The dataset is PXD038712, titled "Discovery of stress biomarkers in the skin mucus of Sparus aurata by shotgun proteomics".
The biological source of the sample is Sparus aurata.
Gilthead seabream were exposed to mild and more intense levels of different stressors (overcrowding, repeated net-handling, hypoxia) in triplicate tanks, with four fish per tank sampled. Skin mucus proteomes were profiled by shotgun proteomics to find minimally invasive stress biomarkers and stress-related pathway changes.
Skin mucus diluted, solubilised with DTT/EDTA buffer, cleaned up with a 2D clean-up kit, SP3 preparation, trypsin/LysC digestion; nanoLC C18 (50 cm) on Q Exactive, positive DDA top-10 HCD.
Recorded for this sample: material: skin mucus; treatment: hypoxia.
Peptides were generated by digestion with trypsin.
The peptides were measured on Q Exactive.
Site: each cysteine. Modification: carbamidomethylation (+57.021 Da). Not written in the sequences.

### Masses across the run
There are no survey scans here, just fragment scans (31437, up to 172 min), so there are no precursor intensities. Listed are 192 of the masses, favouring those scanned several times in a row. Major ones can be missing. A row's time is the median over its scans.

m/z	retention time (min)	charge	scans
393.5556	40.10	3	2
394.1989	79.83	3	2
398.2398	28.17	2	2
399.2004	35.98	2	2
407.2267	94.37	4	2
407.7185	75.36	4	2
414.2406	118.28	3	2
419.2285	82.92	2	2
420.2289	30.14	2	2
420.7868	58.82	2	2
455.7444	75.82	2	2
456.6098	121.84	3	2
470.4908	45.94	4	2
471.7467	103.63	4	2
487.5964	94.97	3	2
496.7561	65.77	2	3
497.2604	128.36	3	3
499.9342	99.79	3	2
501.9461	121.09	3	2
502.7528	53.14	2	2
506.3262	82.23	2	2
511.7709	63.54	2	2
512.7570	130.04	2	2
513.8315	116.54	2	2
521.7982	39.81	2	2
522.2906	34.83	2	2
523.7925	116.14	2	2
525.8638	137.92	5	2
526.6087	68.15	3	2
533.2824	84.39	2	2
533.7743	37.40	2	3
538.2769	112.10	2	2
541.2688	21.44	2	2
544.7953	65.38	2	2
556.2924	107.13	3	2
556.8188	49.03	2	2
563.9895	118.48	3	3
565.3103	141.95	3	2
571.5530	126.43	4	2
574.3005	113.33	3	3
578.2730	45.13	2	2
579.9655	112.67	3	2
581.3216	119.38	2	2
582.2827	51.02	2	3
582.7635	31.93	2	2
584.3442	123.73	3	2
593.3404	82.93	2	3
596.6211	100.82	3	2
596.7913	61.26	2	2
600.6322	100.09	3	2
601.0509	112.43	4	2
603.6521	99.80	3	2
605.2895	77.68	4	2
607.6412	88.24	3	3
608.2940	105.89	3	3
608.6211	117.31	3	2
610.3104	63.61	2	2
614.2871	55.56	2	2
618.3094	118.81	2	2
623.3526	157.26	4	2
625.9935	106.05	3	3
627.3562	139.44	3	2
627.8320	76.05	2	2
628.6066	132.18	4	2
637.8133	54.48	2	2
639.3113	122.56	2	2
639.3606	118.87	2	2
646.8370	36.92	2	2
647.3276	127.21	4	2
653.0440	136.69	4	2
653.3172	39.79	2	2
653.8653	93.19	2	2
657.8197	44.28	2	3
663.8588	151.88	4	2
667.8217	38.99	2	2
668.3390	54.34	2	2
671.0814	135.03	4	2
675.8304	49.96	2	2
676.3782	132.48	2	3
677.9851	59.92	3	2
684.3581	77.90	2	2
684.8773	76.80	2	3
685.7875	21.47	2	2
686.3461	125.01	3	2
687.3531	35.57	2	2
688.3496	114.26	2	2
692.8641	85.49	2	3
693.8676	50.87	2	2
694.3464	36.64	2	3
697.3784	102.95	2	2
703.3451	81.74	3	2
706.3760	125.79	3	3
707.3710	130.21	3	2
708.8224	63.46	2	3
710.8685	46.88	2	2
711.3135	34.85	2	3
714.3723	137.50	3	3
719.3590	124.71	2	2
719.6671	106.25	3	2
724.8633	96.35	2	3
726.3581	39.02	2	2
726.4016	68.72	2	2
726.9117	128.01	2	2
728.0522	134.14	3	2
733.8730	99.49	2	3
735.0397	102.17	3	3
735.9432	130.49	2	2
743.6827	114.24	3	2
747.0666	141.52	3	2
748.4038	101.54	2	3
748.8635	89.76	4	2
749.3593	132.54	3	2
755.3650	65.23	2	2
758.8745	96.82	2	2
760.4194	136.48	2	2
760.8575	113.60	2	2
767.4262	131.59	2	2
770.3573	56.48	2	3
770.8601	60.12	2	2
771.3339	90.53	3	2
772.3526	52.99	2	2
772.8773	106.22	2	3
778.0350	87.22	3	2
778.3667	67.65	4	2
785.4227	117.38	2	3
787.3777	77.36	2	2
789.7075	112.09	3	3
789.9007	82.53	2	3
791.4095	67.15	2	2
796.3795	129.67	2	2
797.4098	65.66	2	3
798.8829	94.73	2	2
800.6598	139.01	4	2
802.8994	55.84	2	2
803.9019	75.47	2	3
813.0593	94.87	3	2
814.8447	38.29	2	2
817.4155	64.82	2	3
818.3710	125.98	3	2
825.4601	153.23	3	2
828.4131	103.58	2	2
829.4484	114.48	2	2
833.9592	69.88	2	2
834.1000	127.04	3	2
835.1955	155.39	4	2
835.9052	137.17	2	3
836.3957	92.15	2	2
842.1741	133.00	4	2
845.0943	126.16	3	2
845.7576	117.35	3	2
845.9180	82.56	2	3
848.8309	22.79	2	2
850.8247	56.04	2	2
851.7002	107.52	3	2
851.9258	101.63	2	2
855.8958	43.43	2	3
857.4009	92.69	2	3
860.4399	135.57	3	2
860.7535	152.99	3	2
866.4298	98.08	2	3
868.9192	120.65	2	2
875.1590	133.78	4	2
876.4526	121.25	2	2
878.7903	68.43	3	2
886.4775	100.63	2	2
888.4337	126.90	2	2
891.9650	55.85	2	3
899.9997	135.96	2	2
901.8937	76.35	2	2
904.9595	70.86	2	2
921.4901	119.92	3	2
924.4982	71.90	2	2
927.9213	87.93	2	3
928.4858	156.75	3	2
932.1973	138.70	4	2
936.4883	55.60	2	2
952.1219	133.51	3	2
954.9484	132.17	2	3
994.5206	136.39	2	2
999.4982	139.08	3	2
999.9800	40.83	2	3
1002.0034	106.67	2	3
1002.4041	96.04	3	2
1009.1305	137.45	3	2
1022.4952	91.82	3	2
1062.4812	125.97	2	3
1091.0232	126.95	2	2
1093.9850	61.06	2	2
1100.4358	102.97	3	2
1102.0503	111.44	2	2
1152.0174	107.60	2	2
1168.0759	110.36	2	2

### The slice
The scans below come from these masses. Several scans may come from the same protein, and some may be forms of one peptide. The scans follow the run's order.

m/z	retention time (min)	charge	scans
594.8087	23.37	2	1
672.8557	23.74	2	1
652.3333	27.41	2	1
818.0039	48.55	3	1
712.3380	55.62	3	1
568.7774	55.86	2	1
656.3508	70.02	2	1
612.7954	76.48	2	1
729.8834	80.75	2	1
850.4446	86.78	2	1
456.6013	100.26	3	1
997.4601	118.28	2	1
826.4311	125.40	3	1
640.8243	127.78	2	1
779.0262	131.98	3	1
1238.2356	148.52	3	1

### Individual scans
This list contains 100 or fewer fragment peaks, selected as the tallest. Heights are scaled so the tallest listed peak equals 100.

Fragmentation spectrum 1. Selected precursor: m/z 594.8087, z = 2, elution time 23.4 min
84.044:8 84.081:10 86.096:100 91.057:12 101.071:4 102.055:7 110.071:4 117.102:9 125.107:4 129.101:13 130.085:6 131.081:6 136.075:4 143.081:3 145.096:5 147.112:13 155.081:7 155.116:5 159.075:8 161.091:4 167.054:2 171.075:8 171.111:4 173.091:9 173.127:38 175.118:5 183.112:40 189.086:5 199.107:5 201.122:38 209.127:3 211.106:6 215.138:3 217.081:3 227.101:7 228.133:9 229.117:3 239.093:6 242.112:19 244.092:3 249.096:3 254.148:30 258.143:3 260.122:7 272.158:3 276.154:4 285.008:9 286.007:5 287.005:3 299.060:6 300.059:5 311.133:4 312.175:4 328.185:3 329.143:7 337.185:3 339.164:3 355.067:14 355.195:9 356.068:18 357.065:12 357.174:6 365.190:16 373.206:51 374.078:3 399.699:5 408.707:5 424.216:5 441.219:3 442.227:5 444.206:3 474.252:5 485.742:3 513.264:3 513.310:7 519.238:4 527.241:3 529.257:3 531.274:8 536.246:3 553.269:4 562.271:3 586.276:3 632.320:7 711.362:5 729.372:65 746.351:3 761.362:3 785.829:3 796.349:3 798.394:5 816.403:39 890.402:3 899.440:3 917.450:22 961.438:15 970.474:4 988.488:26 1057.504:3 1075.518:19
Proposed peptides:
1. LSATSPTGTPEK, high
Source protein: Erythrocyte membrane protein band 4.1 like 1 (EPB41L1, A0A671Z3M3)
Peak labels: imm E-H2O at 84.044 | imm K-NH3 at 84.081 | imm L/I at 86.096 | imm E at 102.055 | y1-H2O at 129.101 | y1-NH3 at 130.085 | internal SA-CO at 131.081 | internal AT-CO at 145.096 | y1 at 147.112 | internal AT-H2O at 155.081 | internal SA at 159.075 | internal TS-CO at 161.091 | internal TS-H2O at 171.075 | internal PT-CO at 171.111 | internal AT at 173.091 | a2 at 173.127 | b2-H2O at 183.112 | internal TS at 189.086 | internal PT at 199.107 | b2 at 201.122 | internal PE at 227.101 | internal SAT-H2O at 242.112 | b3-H2O at 254.148 | y2-H2O at 258.143 | internal SAT at 260.122 | b3 at 272.158 | y2 at 276.154 | b4-H2O at 355.195 | internal ATSP at 357.174 | y7^2+ at 365.190 | b4 at 373.206 | y8-H2O^2+ at 399.699 | y8^2+ at 408.707 | b5-H2O at 442.227 | y4 at 474.252 | y10-H2O^2+ at 485.742 | y5-H2O at 513.264 | y11-H2O^2+ at 529.257 | y5 at 531.274 | y6 at 632.320 | y7-H2O at 711.362 | y7 at 729.372 | b9-H2O at 798.394 | b9 at 816.403 | y9-H2O at 899.440 | y9 at 917.450 | y10-H2O at 970.474 | y10 at 988.488 | y11-H2O at 1057.504 | y11 at 1075.518

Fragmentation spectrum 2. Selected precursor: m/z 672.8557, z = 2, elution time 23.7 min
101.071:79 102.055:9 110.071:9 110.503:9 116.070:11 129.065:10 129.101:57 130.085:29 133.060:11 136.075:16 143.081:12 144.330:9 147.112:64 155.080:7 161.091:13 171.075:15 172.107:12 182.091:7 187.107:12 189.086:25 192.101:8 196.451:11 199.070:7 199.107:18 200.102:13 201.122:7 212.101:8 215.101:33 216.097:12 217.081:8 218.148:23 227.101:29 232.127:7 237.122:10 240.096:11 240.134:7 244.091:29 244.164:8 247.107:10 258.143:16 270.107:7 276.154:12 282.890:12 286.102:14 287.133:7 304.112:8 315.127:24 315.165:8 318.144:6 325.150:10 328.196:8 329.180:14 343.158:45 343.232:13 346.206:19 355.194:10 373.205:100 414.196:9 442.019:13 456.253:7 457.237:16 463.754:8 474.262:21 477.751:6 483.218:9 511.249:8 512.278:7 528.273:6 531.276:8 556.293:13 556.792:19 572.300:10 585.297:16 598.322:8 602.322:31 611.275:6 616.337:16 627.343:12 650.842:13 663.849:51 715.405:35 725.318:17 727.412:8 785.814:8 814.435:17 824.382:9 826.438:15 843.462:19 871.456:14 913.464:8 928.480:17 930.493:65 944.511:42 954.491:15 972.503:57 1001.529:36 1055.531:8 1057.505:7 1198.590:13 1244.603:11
Compared with scan 1, this peptide measures about 156.09 Da heavier. Shared peaks include that scan's y1, y2 and y5. Shifted by that mass: scan 1's b9 to 972.503 (b10 here).
Proposed peptides:
1. RLSATSPTGTPEK, fairly high
Source protein: Erythrocyte membrane protein band 4.1 like 1 (EPB41L1, A0A671Z3M3)
Peak labels: imm E at 102.055 | y1-H2O at 129.101 | y1-NH3 at 130.085 | y1 at 147.112 | y2-H2O at 258.143 | y2 at 276.154 | y3-H2O at 355.194 | y3 at 373.205 | b10-H2O^2+ at 477.751 | b5-NH3 at 512.278 | y5 at 531.276 | b6-H2O at 598.322 | b6 at 616.337 | p-H2O^2+ at 663.849 | b8 at 814.435 | b9 at 871.456 | a10 at 944.511 | b10-H2O at 954.491 | b10 at 972.503 | y11-H2O at 1057.505 | b12 at 1198.590
Likely interfering peptide: VDQASQLQQQAK (2+), giving b2 at 215.101 | y2 at 218.148 | b3 at 343.158 | y3 at 346.206 | b4 at 414.196 | y4 at 474.262 | y5 at 602.322 | y6 at 715.405 | y7 at 843.462 | y8 at 930.493 | y9 at 1001.529

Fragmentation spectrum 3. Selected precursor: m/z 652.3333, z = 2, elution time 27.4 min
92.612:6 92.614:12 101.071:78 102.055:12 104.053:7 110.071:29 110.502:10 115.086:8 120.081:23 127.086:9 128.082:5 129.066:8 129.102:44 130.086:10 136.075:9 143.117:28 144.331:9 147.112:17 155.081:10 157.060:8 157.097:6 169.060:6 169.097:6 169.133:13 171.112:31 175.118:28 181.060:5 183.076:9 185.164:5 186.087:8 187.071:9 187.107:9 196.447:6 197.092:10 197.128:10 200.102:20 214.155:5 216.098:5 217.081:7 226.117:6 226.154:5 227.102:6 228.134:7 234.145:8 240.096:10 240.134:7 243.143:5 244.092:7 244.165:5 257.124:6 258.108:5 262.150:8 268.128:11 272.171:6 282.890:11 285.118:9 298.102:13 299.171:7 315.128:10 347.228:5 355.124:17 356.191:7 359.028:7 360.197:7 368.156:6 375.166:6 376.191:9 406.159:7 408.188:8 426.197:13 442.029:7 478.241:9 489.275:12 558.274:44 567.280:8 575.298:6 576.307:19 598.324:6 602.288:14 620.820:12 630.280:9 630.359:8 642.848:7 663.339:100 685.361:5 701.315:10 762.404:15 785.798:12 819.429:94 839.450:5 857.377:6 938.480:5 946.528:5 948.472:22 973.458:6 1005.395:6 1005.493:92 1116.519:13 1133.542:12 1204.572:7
Proposed peptides:
1. VAQGEGVSSLNSR, high
Source protein: ArfGAP with GTPase domain, ankyrin repeat and PH domain 2 (AGAP2, A0A671V330)
Peak labels: imm Q at 101.071 | imm E at 102.055 | internal GV-CO at 129.102 | a2 at 143.117 | internal GV at 157.097 | internal GE-H2O at 169.060 | internal VS-H2O at 169.097 | b2 at 171.112 | y1 at 175.118 | internal QG at 186.087 | internal GE at 187.071 | internal VS at 187.107 | internal AQ at 200.102 | internal LN at 228.134 | internal GEG at 244.092 | internal AQG at 257.124 | y2 at 262.150 | b3 at 299.171 | internal QGE at 315.128 | b4 at 356.191 | y3 at 376.191 | y4 at 489.275 | y11-H2O^2+ at 558.274 | y11^2+ at 567.280 | y5 at 576.307 | y6 at 663.339 | y7 at 762.404 | y8 at 819.429 | y9 at 948.472 | y10 at 1005.493 | y11-NH3 at 1116.519 | y11 at 1133.542

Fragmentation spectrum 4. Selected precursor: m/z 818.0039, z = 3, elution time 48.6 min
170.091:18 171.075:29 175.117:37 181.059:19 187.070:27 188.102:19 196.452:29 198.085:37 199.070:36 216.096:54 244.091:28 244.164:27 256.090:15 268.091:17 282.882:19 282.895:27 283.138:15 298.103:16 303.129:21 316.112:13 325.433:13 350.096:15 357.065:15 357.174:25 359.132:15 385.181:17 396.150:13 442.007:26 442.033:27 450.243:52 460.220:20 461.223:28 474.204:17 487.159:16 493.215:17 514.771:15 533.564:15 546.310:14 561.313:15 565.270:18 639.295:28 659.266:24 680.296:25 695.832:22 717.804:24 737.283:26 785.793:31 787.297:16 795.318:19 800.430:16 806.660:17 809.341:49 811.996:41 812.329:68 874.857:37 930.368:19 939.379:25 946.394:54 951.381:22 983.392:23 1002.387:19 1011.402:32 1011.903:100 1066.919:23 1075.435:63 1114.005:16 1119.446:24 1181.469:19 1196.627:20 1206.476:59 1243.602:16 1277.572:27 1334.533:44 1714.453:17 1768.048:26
Proposed peptides:
1. QSSQGSEGEEVQMEHEDDQFR, high
Source protein: AIG1-type G domain-containing protein (A0A671YX72)
Peak labels: y1 at 175.117 | internal EG at 187.070 | a2 at 188.102 | b2-H2O at 198.085 | b2-NH3 at 199.070 | b2 at 216.096 | internal DQ at 244.091 | y4^2+ at 283.138 | internal EGE-H2O at 298.103 | b3 at 303.129 | internal EGE at 316.112 | internal EVQ at 357.174 | internal EHE at 396.150 | y3 at 450.243 | y4 at 565.270 | y5 at 680.296 | y6 at 809.341 | p-H2O^3+ at 811.996 | p-NH3^3+ at 812.329 | y14^2+ at 874.857 | y15-H2O^2+ at 930.368 | y15^2+ at 939.379 | y7 at 946.394 | y17^2+ at 1011.402 | y18-NH3^2+ at 1066.919 | y8 at 1075.435 | y9 at 1206.476 | y10 at 1334.533

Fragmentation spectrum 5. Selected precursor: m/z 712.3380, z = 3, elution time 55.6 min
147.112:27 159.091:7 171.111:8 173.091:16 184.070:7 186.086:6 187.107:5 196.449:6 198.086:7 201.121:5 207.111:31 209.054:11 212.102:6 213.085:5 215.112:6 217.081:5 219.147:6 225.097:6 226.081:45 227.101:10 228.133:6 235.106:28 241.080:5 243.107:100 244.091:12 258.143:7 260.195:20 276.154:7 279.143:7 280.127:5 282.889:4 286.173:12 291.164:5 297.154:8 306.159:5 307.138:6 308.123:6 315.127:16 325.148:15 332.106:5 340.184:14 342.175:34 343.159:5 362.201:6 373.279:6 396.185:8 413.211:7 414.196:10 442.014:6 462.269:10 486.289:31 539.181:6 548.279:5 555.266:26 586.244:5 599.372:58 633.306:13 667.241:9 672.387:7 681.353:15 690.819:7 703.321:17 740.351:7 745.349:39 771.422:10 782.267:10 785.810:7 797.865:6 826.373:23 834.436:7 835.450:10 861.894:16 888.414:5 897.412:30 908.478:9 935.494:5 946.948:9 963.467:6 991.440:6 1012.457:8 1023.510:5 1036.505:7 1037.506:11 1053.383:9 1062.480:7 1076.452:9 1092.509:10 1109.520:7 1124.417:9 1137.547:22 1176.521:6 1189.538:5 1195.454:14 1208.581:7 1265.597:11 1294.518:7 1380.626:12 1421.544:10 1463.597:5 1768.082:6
Proposed peptides:
1. NQVAAGDVDGAGGDHGDPEIIK, high
Source protein: Nardilysin b (N-arginine dibasic convertase) (NRDC, A0A671VPY5)
Peak labels: y1 at 147.112 | internal VA at 171.111 | internal GAG at 186.086 | internal DP at 213.085 | a2 at 215.112 | b2-H2O at 225.097 | b2-NH3 at 226.081 | internal PE at 227.101 | internal QV at 228.133 | b2 at 243.107 | internal AGD at 244.091 | y2 at 260.195 | internal AAGD at 315.127 | b3-NH3 at 325.148 | internal PEI at 340.184 | b3 at 342.175 | internal AGDV at 343.159 | y3 at 373.279 | b4-NH3 at 396.185 | b4 at 413.211 | y5 at 599.372 | y13^2+ at 633.306 | y14^2+ at 690.819 | y15^2+ at 740.351 | y7 at 771.422 | y16^2+ at 797.865 | y17^2+ at 826.373 | y18^2+ at 861.894 | y19-H2O^2+ at 888.414 | y19^2+ at 897.412 | y8 at 908.478 | y20^2+ at 946.948 | y9 at 1023.510 | y11 at 1137.547 | y12 at 1208.581 | y13 at 1265.597 | y14 at 1380.626

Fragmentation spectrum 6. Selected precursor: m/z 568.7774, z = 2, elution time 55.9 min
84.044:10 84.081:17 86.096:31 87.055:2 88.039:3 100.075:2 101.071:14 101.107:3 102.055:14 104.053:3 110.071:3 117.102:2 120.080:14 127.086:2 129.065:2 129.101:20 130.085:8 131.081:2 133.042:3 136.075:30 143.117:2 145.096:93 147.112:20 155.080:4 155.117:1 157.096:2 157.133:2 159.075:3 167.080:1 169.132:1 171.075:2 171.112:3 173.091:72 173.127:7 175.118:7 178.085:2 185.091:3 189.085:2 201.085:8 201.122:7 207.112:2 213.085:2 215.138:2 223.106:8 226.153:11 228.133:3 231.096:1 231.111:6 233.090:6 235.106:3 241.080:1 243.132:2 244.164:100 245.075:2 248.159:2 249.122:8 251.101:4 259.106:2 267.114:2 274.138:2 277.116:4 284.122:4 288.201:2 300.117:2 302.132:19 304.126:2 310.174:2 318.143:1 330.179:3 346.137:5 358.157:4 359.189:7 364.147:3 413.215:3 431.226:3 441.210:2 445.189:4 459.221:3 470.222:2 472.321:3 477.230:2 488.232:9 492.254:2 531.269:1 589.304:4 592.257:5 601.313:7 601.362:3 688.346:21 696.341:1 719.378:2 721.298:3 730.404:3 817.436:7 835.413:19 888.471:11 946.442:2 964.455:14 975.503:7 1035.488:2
Proposed peptides:
1. TAEFSIEDPK, high
Source protein: Carcinoembryonic antigen-related cell adhesion molecule 20-like (LOC115577700, A0A671TXM6)
Peak labels: imm E-H2O at 84.044 | imm K-NH3 at 84.081 | imm L/I at 86.096 | imm D at 88.039 | imm K at 101.107 | imm E at 102.055 | imm F at 120.080 | y1-H2O at 129.101 | y1-NH3 at 130.085 | a2 at 145.096 | y1 at 147.112 | b2-H2O at 155.080 | b2 at 173.091 | internal SI-CO at 173.127 | internal DP-CO at 185.091 | internal AE at 201.085 | internal SI at 201.122 | internal FS-CO at 207.112 | internal DP at 213.085 | internal IE-CO at 215.138 | y2-H2O at 226.153 | internal FS at 235.106 | internal IE at 243.132 | y2 at 244.164 | internal ED at 245.075 | internal EF-CO at 249.122 | internal EF-H2O at 259.106 | a3 at 274.138 | internal EF at 277.116 | b3-H2O at 284.122 | b3 at 302.132 | internal EFS-H2O at 346.137 | internal IED at 358.157 | y3 at 359.189 | internal EFS at 364.147 | internal SIED at 445.189 | y4-H2O at 470.222 | internal EFSI at 477.230 | y4 at 488.232 | y5 at 601.313 | y6 at 688.346 | y7 at 835.413 | y8-H2O at 946.442 | y8 at 964.455 | y9 at 1035.488

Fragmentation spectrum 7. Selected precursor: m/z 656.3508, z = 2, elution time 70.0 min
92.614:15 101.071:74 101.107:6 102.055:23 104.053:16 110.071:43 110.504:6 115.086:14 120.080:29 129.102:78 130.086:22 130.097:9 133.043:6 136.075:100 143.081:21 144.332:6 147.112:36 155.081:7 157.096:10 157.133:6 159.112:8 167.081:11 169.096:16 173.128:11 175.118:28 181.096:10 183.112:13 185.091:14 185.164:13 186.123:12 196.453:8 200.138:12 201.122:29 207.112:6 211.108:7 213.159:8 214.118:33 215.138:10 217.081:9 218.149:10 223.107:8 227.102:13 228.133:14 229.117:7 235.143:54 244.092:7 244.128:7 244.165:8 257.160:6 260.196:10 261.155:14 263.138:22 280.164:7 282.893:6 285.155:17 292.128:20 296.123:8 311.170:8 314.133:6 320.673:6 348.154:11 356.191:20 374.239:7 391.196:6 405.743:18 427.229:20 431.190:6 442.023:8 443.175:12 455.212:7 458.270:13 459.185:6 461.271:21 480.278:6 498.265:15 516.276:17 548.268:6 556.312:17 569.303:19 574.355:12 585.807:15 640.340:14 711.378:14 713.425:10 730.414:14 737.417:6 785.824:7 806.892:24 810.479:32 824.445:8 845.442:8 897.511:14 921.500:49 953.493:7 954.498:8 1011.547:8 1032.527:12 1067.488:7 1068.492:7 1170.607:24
Proposed peptides:
1. VYQPSYLSINK, high
Source protein: mitogen-activated protein kinase kinase kinase (MAP3K5, A0A671VD32)
Peak labels: imm Q at 101.071 | imm K at 101.107 | y1-H2O at 129.102 | y1-NH3 at 130.086 | imm Y at 136.075 | y1 at 147.112 | a2 at 235.143 | y2-NH3 at 244.128 | y2 at 261.155 | b2 at 263.138 | internal PSY at 348.154 | y3 at 374.239 | b3 at 391.196 | y4 at 461.271 | y9-H2O^2+ at 516.276 | internal PSYLS at 548.268 | y5 at 574.355 | y6 at 737.417 | y7 at 824.445 | y8 at 921.500 | y9-NH3 at 1032.527

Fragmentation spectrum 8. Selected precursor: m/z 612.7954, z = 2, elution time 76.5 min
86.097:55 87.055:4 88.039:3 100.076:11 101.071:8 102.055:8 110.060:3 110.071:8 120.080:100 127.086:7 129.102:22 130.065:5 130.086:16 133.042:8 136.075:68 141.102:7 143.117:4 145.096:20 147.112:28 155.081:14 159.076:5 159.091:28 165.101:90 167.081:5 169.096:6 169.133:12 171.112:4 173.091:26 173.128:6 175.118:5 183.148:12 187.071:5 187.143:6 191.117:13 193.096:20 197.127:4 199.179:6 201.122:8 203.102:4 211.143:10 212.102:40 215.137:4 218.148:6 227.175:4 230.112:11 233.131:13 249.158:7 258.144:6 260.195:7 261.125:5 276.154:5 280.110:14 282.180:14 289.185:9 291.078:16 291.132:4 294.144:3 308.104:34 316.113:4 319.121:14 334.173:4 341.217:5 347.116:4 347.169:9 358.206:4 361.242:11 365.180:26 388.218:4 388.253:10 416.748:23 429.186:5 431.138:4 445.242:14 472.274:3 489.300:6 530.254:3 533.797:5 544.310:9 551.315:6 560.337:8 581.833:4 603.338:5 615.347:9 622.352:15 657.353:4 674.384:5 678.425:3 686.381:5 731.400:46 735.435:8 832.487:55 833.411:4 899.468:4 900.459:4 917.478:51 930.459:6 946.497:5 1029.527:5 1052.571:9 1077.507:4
Proposed peptides:
1. FCWGNAQTLK, high
Source protein: Nardilysin b (N-arginine dibasic convertase) (NRDC, A0A671VPY5)
Peak labels: imm L/I at 86.097 | imm N at 87.055 | imm Q at 101.071 | imm F at 120.080 | y1-H2O at 129.102 | y1-NH3 at 130.086 | imm C(cam) at 133.042 | y1 at 147.112 | imm W at 159.091 | y2 at 260.195 | a2 at 280.110 | b2 at 308.104 | y3 at 361.242 | internal WGNA at 429.186 | y4-NH3 at 472.274 | y4 at 489.300 | y9-H2O^2+ at 530.254 | y5 at 560.337 | y6-NH3 at 657.353 | y6 at 674.384 | y7 at 731.400 | y8-H2O at 899.468 | y8-NH3 at 900.459 | y8 at 917.478 | y9 at 1077.507

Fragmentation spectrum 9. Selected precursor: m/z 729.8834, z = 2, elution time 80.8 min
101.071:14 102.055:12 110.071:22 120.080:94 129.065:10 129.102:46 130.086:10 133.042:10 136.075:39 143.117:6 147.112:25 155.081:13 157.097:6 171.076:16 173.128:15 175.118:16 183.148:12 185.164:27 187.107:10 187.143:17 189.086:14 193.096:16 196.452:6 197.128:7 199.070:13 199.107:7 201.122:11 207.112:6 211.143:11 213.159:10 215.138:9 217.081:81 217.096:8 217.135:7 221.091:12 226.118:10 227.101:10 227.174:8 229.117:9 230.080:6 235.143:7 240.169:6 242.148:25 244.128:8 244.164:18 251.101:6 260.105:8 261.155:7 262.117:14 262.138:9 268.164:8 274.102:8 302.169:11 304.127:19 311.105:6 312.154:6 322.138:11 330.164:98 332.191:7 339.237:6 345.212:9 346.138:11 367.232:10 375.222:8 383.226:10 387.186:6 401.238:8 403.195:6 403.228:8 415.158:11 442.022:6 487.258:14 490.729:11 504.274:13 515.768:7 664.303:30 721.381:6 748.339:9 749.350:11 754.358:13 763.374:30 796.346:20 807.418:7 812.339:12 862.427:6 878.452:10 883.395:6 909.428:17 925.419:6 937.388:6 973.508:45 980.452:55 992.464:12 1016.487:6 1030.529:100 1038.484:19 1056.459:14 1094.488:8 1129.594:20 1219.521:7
Proposed peptides:
1. TDLVGPIVCTAANK, high
Source protein: Carcinoembryonic antigen-related cell adhesion molecule 20-like (LOC115577700, A0A671TXM6)
Peak labels: y1-H2O at 129.102 | y1-NH3 at 130.086 | imm C(cam) at 133.042 | y1 at 147.112 | a2 at 189.086 | b2-H2O at 199.070 | b2 at 217.081 | y2-NH3 at 244.128 | y2 at 261.155 | internal GPI at 268.164 | a3 at 302.169 | b3-H2O at 312.154 | b3 at 330.164 | y3 at 332.191 | internal LVGP at 367.232 | y4 at 403.228 | y9^2+ at 487.258 | y5 at 504.274 | y10^2+ at 515.768 | y6 at 664.303 | y7 at 763.374 | y9 at 973.508 | y10 at 1030.529 | y11 at 1129.594
Likely interfering peptide: ESFNPESYELDK (2+), giving y2 at 262.138 | y3 at 375.222 | y6 at 754.358 | y7 at 883.395 | y8 at 980.452 | y9 at 1094.488

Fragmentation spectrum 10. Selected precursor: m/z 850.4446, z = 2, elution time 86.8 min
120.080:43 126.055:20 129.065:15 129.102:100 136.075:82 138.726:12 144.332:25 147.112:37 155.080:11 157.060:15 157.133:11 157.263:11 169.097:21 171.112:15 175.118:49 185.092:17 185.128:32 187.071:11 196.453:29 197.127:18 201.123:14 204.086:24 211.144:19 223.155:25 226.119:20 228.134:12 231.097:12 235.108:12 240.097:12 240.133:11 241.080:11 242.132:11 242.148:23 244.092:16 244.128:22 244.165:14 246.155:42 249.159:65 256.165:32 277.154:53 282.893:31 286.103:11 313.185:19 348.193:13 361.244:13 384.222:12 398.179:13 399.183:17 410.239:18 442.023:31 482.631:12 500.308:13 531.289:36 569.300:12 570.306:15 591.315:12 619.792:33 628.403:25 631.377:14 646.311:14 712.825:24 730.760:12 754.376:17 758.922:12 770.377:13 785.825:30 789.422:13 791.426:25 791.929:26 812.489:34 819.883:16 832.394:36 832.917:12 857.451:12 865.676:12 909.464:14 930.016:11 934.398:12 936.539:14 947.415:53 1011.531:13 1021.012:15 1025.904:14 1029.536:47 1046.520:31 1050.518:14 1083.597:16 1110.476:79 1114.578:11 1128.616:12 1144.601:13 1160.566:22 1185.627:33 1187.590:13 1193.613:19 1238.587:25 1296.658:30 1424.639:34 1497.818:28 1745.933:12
Proposed peptides:
1. LAAMQGVGCPSPVATLK, fairly high
Source protein: Rho GTPase activating protein 45 (ARHGAP45, A0A671U2R3)
Peak labels: y1-H2O at 129.102 | y1 at 147.112 | a2 at 157.133 | b2 at 185.128 | b3 at 256.165 | y3 at 361.244 | y6 at 628.403 | y8 at 812.489 | y10-H2O at 1011.531 | y10 at 1029.536 | y12 at 1185.627 | y13-NH3 at 1296.658
Likely interfering peptide: LINSINHYDLTIER (2+), giving y1 at 175.118 | y5 at 631.377 | y7 at 909.464 | y8 at 1046.520 | y9 at 1160.566

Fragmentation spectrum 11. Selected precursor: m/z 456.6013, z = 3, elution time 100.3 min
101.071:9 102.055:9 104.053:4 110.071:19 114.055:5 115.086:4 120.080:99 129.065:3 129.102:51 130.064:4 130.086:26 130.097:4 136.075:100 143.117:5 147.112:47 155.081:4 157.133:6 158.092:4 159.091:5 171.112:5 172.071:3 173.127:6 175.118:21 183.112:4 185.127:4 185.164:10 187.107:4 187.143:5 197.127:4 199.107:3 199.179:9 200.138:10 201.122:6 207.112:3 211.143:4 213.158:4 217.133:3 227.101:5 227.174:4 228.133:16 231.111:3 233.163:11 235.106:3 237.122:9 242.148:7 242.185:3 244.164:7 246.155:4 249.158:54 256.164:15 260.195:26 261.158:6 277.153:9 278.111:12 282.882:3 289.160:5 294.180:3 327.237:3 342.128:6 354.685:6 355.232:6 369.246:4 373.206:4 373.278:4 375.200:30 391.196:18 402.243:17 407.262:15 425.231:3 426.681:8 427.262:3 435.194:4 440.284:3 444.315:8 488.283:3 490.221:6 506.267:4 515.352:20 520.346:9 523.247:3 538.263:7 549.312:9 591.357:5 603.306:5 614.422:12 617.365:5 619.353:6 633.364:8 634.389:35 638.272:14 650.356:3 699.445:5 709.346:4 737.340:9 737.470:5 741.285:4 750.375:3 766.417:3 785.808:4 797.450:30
Proposed peptides:
1. QGKPEDVVAALIK, fairly high
Source protein: Cryptochrome DASH (cry-dash, A0A671XST7)
Peak labels: a1 at 101.071 | imm E at 102.055 | y1-H2O at 129.102 | y1-NH3 at 130.086 | y1 at 147.112 | a2 at 158.092 | y3^2+ at 187.143 | y2-H2O at 242.185 | y2 at 260.195 | y3 at 373.278 | y4 at 444.315 | y5 at 515.352 | b5-NH3 at 523.247 | y6 at 614.422 | b6-NH3 at 638.272 | b7-NH3 at 737.340
Likely interfering peptide: LYNLFIK (2+), giving b2 at 277.153 | b3 at 391.196 | y3 at 407.262 | y4 at 520.346 | y5 at 634.389 | y6 at 797.450

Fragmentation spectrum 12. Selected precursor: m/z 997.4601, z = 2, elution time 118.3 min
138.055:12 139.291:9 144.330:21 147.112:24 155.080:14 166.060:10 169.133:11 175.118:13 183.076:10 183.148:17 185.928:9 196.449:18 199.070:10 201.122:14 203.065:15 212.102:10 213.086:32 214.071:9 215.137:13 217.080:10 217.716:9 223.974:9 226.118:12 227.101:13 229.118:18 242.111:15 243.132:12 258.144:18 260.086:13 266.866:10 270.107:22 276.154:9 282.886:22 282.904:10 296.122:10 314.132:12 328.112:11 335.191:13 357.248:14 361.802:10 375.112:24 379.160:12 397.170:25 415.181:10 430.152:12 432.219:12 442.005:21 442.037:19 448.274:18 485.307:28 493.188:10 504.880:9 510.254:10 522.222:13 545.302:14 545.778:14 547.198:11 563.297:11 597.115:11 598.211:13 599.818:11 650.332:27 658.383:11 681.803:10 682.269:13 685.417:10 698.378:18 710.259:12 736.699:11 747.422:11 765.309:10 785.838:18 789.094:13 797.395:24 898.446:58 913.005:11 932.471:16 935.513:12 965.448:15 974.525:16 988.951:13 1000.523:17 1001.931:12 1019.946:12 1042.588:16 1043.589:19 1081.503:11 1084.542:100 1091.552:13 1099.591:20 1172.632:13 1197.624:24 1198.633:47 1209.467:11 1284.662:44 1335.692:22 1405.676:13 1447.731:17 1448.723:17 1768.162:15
Proposed peptides:
1. ATDSGDYSISVTFSDLSTK, fairly high
Source protein: Carcinoembryonic antigen-related cell adhesion molecule 20-like (LOC115577700, A0A671TXM6)
Peak labels: y1 at 147.112 | b2-H2O at 155.080 | internal DSG at 260.086 | b3-H2O at 270.107 | y3 at 335.191 | internal DSGD at 375.112 | y4 at 448.274 | b6 at 547.198 | y5 at 563.297 | y6 at 650.332 | a7 at 682.269 | b7 at 710.259 | y7 at 797.395 | y8 at 898.446 | p-NH3^2+ at 988.951 | y10 at 1084.542 | y11 at 1197.624 | y12 at 1284.662 | y13 at 1447.731 | y13 isotope at 1448.723
Likely interfering peptide: EIGTQEYEADVVILEQR (2+), giving y1 at 175.118 | b2 at 243.132 | y3 at 432.219 | y4 at 545.302 | y5 at 658.383 | y9 at 1042.588

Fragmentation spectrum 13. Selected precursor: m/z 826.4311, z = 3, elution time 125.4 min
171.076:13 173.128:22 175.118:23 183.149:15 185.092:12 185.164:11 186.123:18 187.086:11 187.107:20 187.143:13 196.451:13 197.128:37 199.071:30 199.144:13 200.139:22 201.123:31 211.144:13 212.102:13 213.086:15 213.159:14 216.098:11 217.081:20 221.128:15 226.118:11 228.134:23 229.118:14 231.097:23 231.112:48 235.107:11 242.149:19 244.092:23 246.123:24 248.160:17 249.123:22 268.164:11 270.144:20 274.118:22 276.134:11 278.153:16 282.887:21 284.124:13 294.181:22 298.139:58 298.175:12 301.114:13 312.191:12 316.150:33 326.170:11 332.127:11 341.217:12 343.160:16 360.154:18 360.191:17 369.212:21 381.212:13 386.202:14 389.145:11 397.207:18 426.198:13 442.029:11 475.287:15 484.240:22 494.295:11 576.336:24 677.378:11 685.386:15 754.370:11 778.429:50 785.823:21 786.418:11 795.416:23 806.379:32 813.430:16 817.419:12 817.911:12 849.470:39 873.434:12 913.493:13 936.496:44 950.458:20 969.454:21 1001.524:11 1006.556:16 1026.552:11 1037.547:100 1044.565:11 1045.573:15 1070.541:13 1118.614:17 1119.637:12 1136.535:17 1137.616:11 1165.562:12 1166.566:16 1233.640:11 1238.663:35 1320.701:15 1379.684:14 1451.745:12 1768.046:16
Proposed peptides:
1. ESVVSPLTITAENVTSATTTQVTK, fairly high
Source protein: Erythrocyte membrane protein band 4.1 like 1 (EPB41L1, A0A671Z3M3)
Peak labels: b2-H2O at 199.071 | b2 at 217.081 | y2 at 248.160 | internal PLT-H2O at 294.181 | b3-H2O at 298.139 | internal SPL at 298.175 | internal PLT at 312.191 | b3 at 316.150 | internal ENV at 343.160 | b4-H2O at 397.207 | y4 at 475.287 | b5-H2O at 484.240 | y5 at 576.336 | y6 at 677.378 | y7 at 778.429 | b8-H2O at 795.416 | b8 at 813.430 | y8 at 849.470 | y9 at 936.496 | y10 at 1037.547 | y11-H2O at 1118.614 | y12-NH3 at 1233.640 | y13 at 1379.684

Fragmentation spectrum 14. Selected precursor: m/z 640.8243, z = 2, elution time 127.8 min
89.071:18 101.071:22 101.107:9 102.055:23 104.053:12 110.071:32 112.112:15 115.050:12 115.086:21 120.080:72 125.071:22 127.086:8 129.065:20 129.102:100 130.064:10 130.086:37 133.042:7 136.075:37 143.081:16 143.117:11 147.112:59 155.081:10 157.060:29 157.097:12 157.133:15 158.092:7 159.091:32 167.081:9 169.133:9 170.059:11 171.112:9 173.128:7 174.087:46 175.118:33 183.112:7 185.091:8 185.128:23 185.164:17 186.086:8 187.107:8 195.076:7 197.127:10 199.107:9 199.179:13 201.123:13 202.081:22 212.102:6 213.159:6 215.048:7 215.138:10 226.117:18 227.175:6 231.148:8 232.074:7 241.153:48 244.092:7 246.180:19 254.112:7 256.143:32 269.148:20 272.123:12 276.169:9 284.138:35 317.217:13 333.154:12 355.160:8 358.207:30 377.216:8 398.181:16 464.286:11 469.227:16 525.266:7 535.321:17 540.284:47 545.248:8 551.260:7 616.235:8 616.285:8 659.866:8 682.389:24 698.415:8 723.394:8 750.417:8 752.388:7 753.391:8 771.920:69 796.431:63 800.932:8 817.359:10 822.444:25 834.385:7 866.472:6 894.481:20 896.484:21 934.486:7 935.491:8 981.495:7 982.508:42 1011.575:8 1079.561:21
Proposed peptides:
1. NSPWNFAFAVK, high
Source protein: Erythrocyte membrane protein band 4.1 like 1 (EPB41L1, A0A671Z3M3)
Peak labels: imm K at 101.107 | imm F at 120.080 | y1-H2O at 129.102 | y1-NH3 at 130.086 | y1 at 147.112 | imm W at 159.091 | a2 at 174.087 | b2 at 202.081 | y2 at 246.180 | y3 at 317.217 | internal NFA at 333.154 | internal PWN at 398.181 | y4 at 464.286 | y5 at 535.321 | y9^2+ at 540.284 | internal PWNF at 545.248 | internal PWNFA at 616.285 | y6 at 682.389 | y7 at 796.431 | b7 at 817.359 | y8 at 982.508 | y9 at 1079.561

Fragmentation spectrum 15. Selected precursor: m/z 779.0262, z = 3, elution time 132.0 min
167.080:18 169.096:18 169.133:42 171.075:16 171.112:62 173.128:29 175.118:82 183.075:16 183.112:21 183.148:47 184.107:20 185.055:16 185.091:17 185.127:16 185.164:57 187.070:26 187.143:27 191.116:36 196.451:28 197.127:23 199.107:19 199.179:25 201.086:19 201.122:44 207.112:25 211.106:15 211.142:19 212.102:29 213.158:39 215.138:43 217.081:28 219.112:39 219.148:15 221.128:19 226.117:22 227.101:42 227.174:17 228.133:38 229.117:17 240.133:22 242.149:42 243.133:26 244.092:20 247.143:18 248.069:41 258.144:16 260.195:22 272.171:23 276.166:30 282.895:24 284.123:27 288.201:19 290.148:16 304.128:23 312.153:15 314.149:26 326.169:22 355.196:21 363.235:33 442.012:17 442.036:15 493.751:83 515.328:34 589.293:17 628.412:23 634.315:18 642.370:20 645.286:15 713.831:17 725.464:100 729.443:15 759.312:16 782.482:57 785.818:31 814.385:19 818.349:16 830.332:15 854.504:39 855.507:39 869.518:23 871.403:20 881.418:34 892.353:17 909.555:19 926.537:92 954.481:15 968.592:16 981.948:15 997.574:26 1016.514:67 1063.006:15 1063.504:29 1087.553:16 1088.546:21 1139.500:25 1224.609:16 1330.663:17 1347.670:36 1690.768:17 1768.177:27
Proposed peptides:
1. SCFGPEVDSEDDAGSGPLNILR, fairly high
Source protein: AIG1-type G domain-containing protein (A0A671YX72)
Peak labels: y1 at 175.118 | internal DAG at 244.092 | b2 at 248.069 | internal GPE at 284.123 | y2 at 288.201 | internal PEV at 326.169 | internal SGPL at 355.196 | y6^2+ at 363.235 | y4 at 515.328 | y5 at 628.412 | y6 at 725.464 | b7-H2O at 759.312 | y7 at 782.482 | y8 at 869.518 | b8 at 892.353 | y9 at 926.537 | y10 at 997.574

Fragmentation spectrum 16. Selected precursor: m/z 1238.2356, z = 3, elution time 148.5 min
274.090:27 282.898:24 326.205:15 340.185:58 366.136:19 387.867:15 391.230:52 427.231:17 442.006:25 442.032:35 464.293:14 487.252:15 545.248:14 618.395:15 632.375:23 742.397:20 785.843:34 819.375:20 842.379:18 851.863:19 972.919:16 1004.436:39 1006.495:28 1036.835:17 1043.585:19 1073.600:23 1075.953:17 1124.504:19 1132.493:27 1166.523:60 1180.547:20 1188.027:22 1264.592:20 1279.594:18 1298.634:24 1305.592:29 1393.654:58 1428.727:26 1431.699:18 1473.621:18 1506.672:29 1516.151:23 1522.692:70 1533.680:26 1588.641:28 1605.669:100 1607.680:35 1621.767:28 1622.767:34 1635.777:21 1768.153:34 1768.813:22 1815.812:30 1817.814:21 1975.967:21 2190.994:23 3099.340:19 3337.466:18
Proposed peptides:
1. IEANEFHYQEQTDPIEFVENICENMQLFPK, fairly high
Source protein: Nardilysin b (N-arginine dibasic convertase) (NRDC, A0A671VPY5)
Peak labels: internal PIE at 340.185 | y3 at 391.230 | internal PIEF at 487.252 | y5 at 632.375 | b14^2+ at 851.863 | b16^2+ at 972.919 | b8 at 1004.436 | y8 at 1006.495 | b9 at 1132.493 | y9 at 1166.523 | y10 at 1279.594 | y11 at 1393.654 | b12-NH3 at 1473.621 | y12 at 1522.692 | b13-NH3 at 1588.641 | b13 at 1605.669 | y13 at 1621.767 | y13 isotope at 1622.767 | y14 at 1768.813 | b15 at 1815.812 | b18 at 2190.994

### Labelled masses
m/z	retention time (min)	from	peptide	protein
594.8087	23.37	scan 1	LSATSPTGTPEK	EPB41L1
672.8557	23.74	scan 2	RLSATSPTGTPEK	EPB41L1
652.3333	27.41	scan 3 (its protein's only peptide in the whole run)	VAQGEGVSSLNSR	AGAP2 (rests on one peptide)
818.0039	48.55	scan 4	QSSQGSEGEEVQMEHEDDQFR	AIG1-type G domain-containing protein (A0A671YX72)
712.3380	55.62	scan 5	NQVAAGDVDGAGGDHGDPEIIK	NRDC
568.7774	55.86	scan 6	TAEFSIEDPK	Carcinoembryonic antigen-related cell adhesion molecule 20-like (A0A671TXM6)
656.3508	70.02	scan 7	VYQPSYLSINK	MAP3K5
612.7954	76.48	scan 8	FCWGNAQTLK	NRDC
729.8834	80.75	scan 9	TDLVGPIVCTAANK	Carcinoembryonic antigen-related cell adhesion molecule 20-like (A0A671TXM6)
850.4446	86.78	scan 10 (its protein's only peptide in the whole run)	LAAMQGVGCPSPVATLK	ARHGAP45 (rests on one peptide)
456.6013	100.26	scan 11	QGKPEDVVAALIK	cry-dash
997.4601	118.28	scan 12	ATDSGDYSISVTFSDLSTK	Carcinoembryonic antigen-related cell adhesion molecule 20-like (A0A671TXM6)
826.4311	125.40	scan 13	ESVVSPLTITAENVTSATTTQVTK	EPB41L1
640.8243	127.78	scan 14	NSPWNFAFAVK	EPB41L1
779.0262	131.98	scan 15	SCFGPEVDSEDDAGSGPLNILR	AIG1-type G domain-containing protein (A0A671YX72)
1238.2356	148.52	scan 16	IEANEFHYQEQTDPIEFVENICENMQLFPK	NRDC

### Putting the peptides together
- Scans 1, 2, 13 and 14: 4 peptides of Erythrocyte membrane protein band 4.1 like 1 (EPB41L1, A0A671Z3M3). These scans cover residues 119-129, 528-540 and 1259-1282 of its 1349 residues.
- Scans 4 and 15: 2 peptides of AIG1-type G domain-containing protein (A0A671YX72). These scans cover residues 305-347 of its 424 residues.
- Scans 5, 8 and 16: 3 peptides of Nardilysin b (N-arginine dibasic convertase) (NRDC, A0A671VPY5). These scans cover residues 34-55, 285-294 and 490-519 of its 1100 residues.
- Scans 6, 9 and 12: 3 peptides of Carcinoembryonic antigen-related cell adhesion molecule 20-like (LOC115577700, A0A671TXM6). These scans cover residues 100-118, 197-210 and 457-466 of its 540 residues.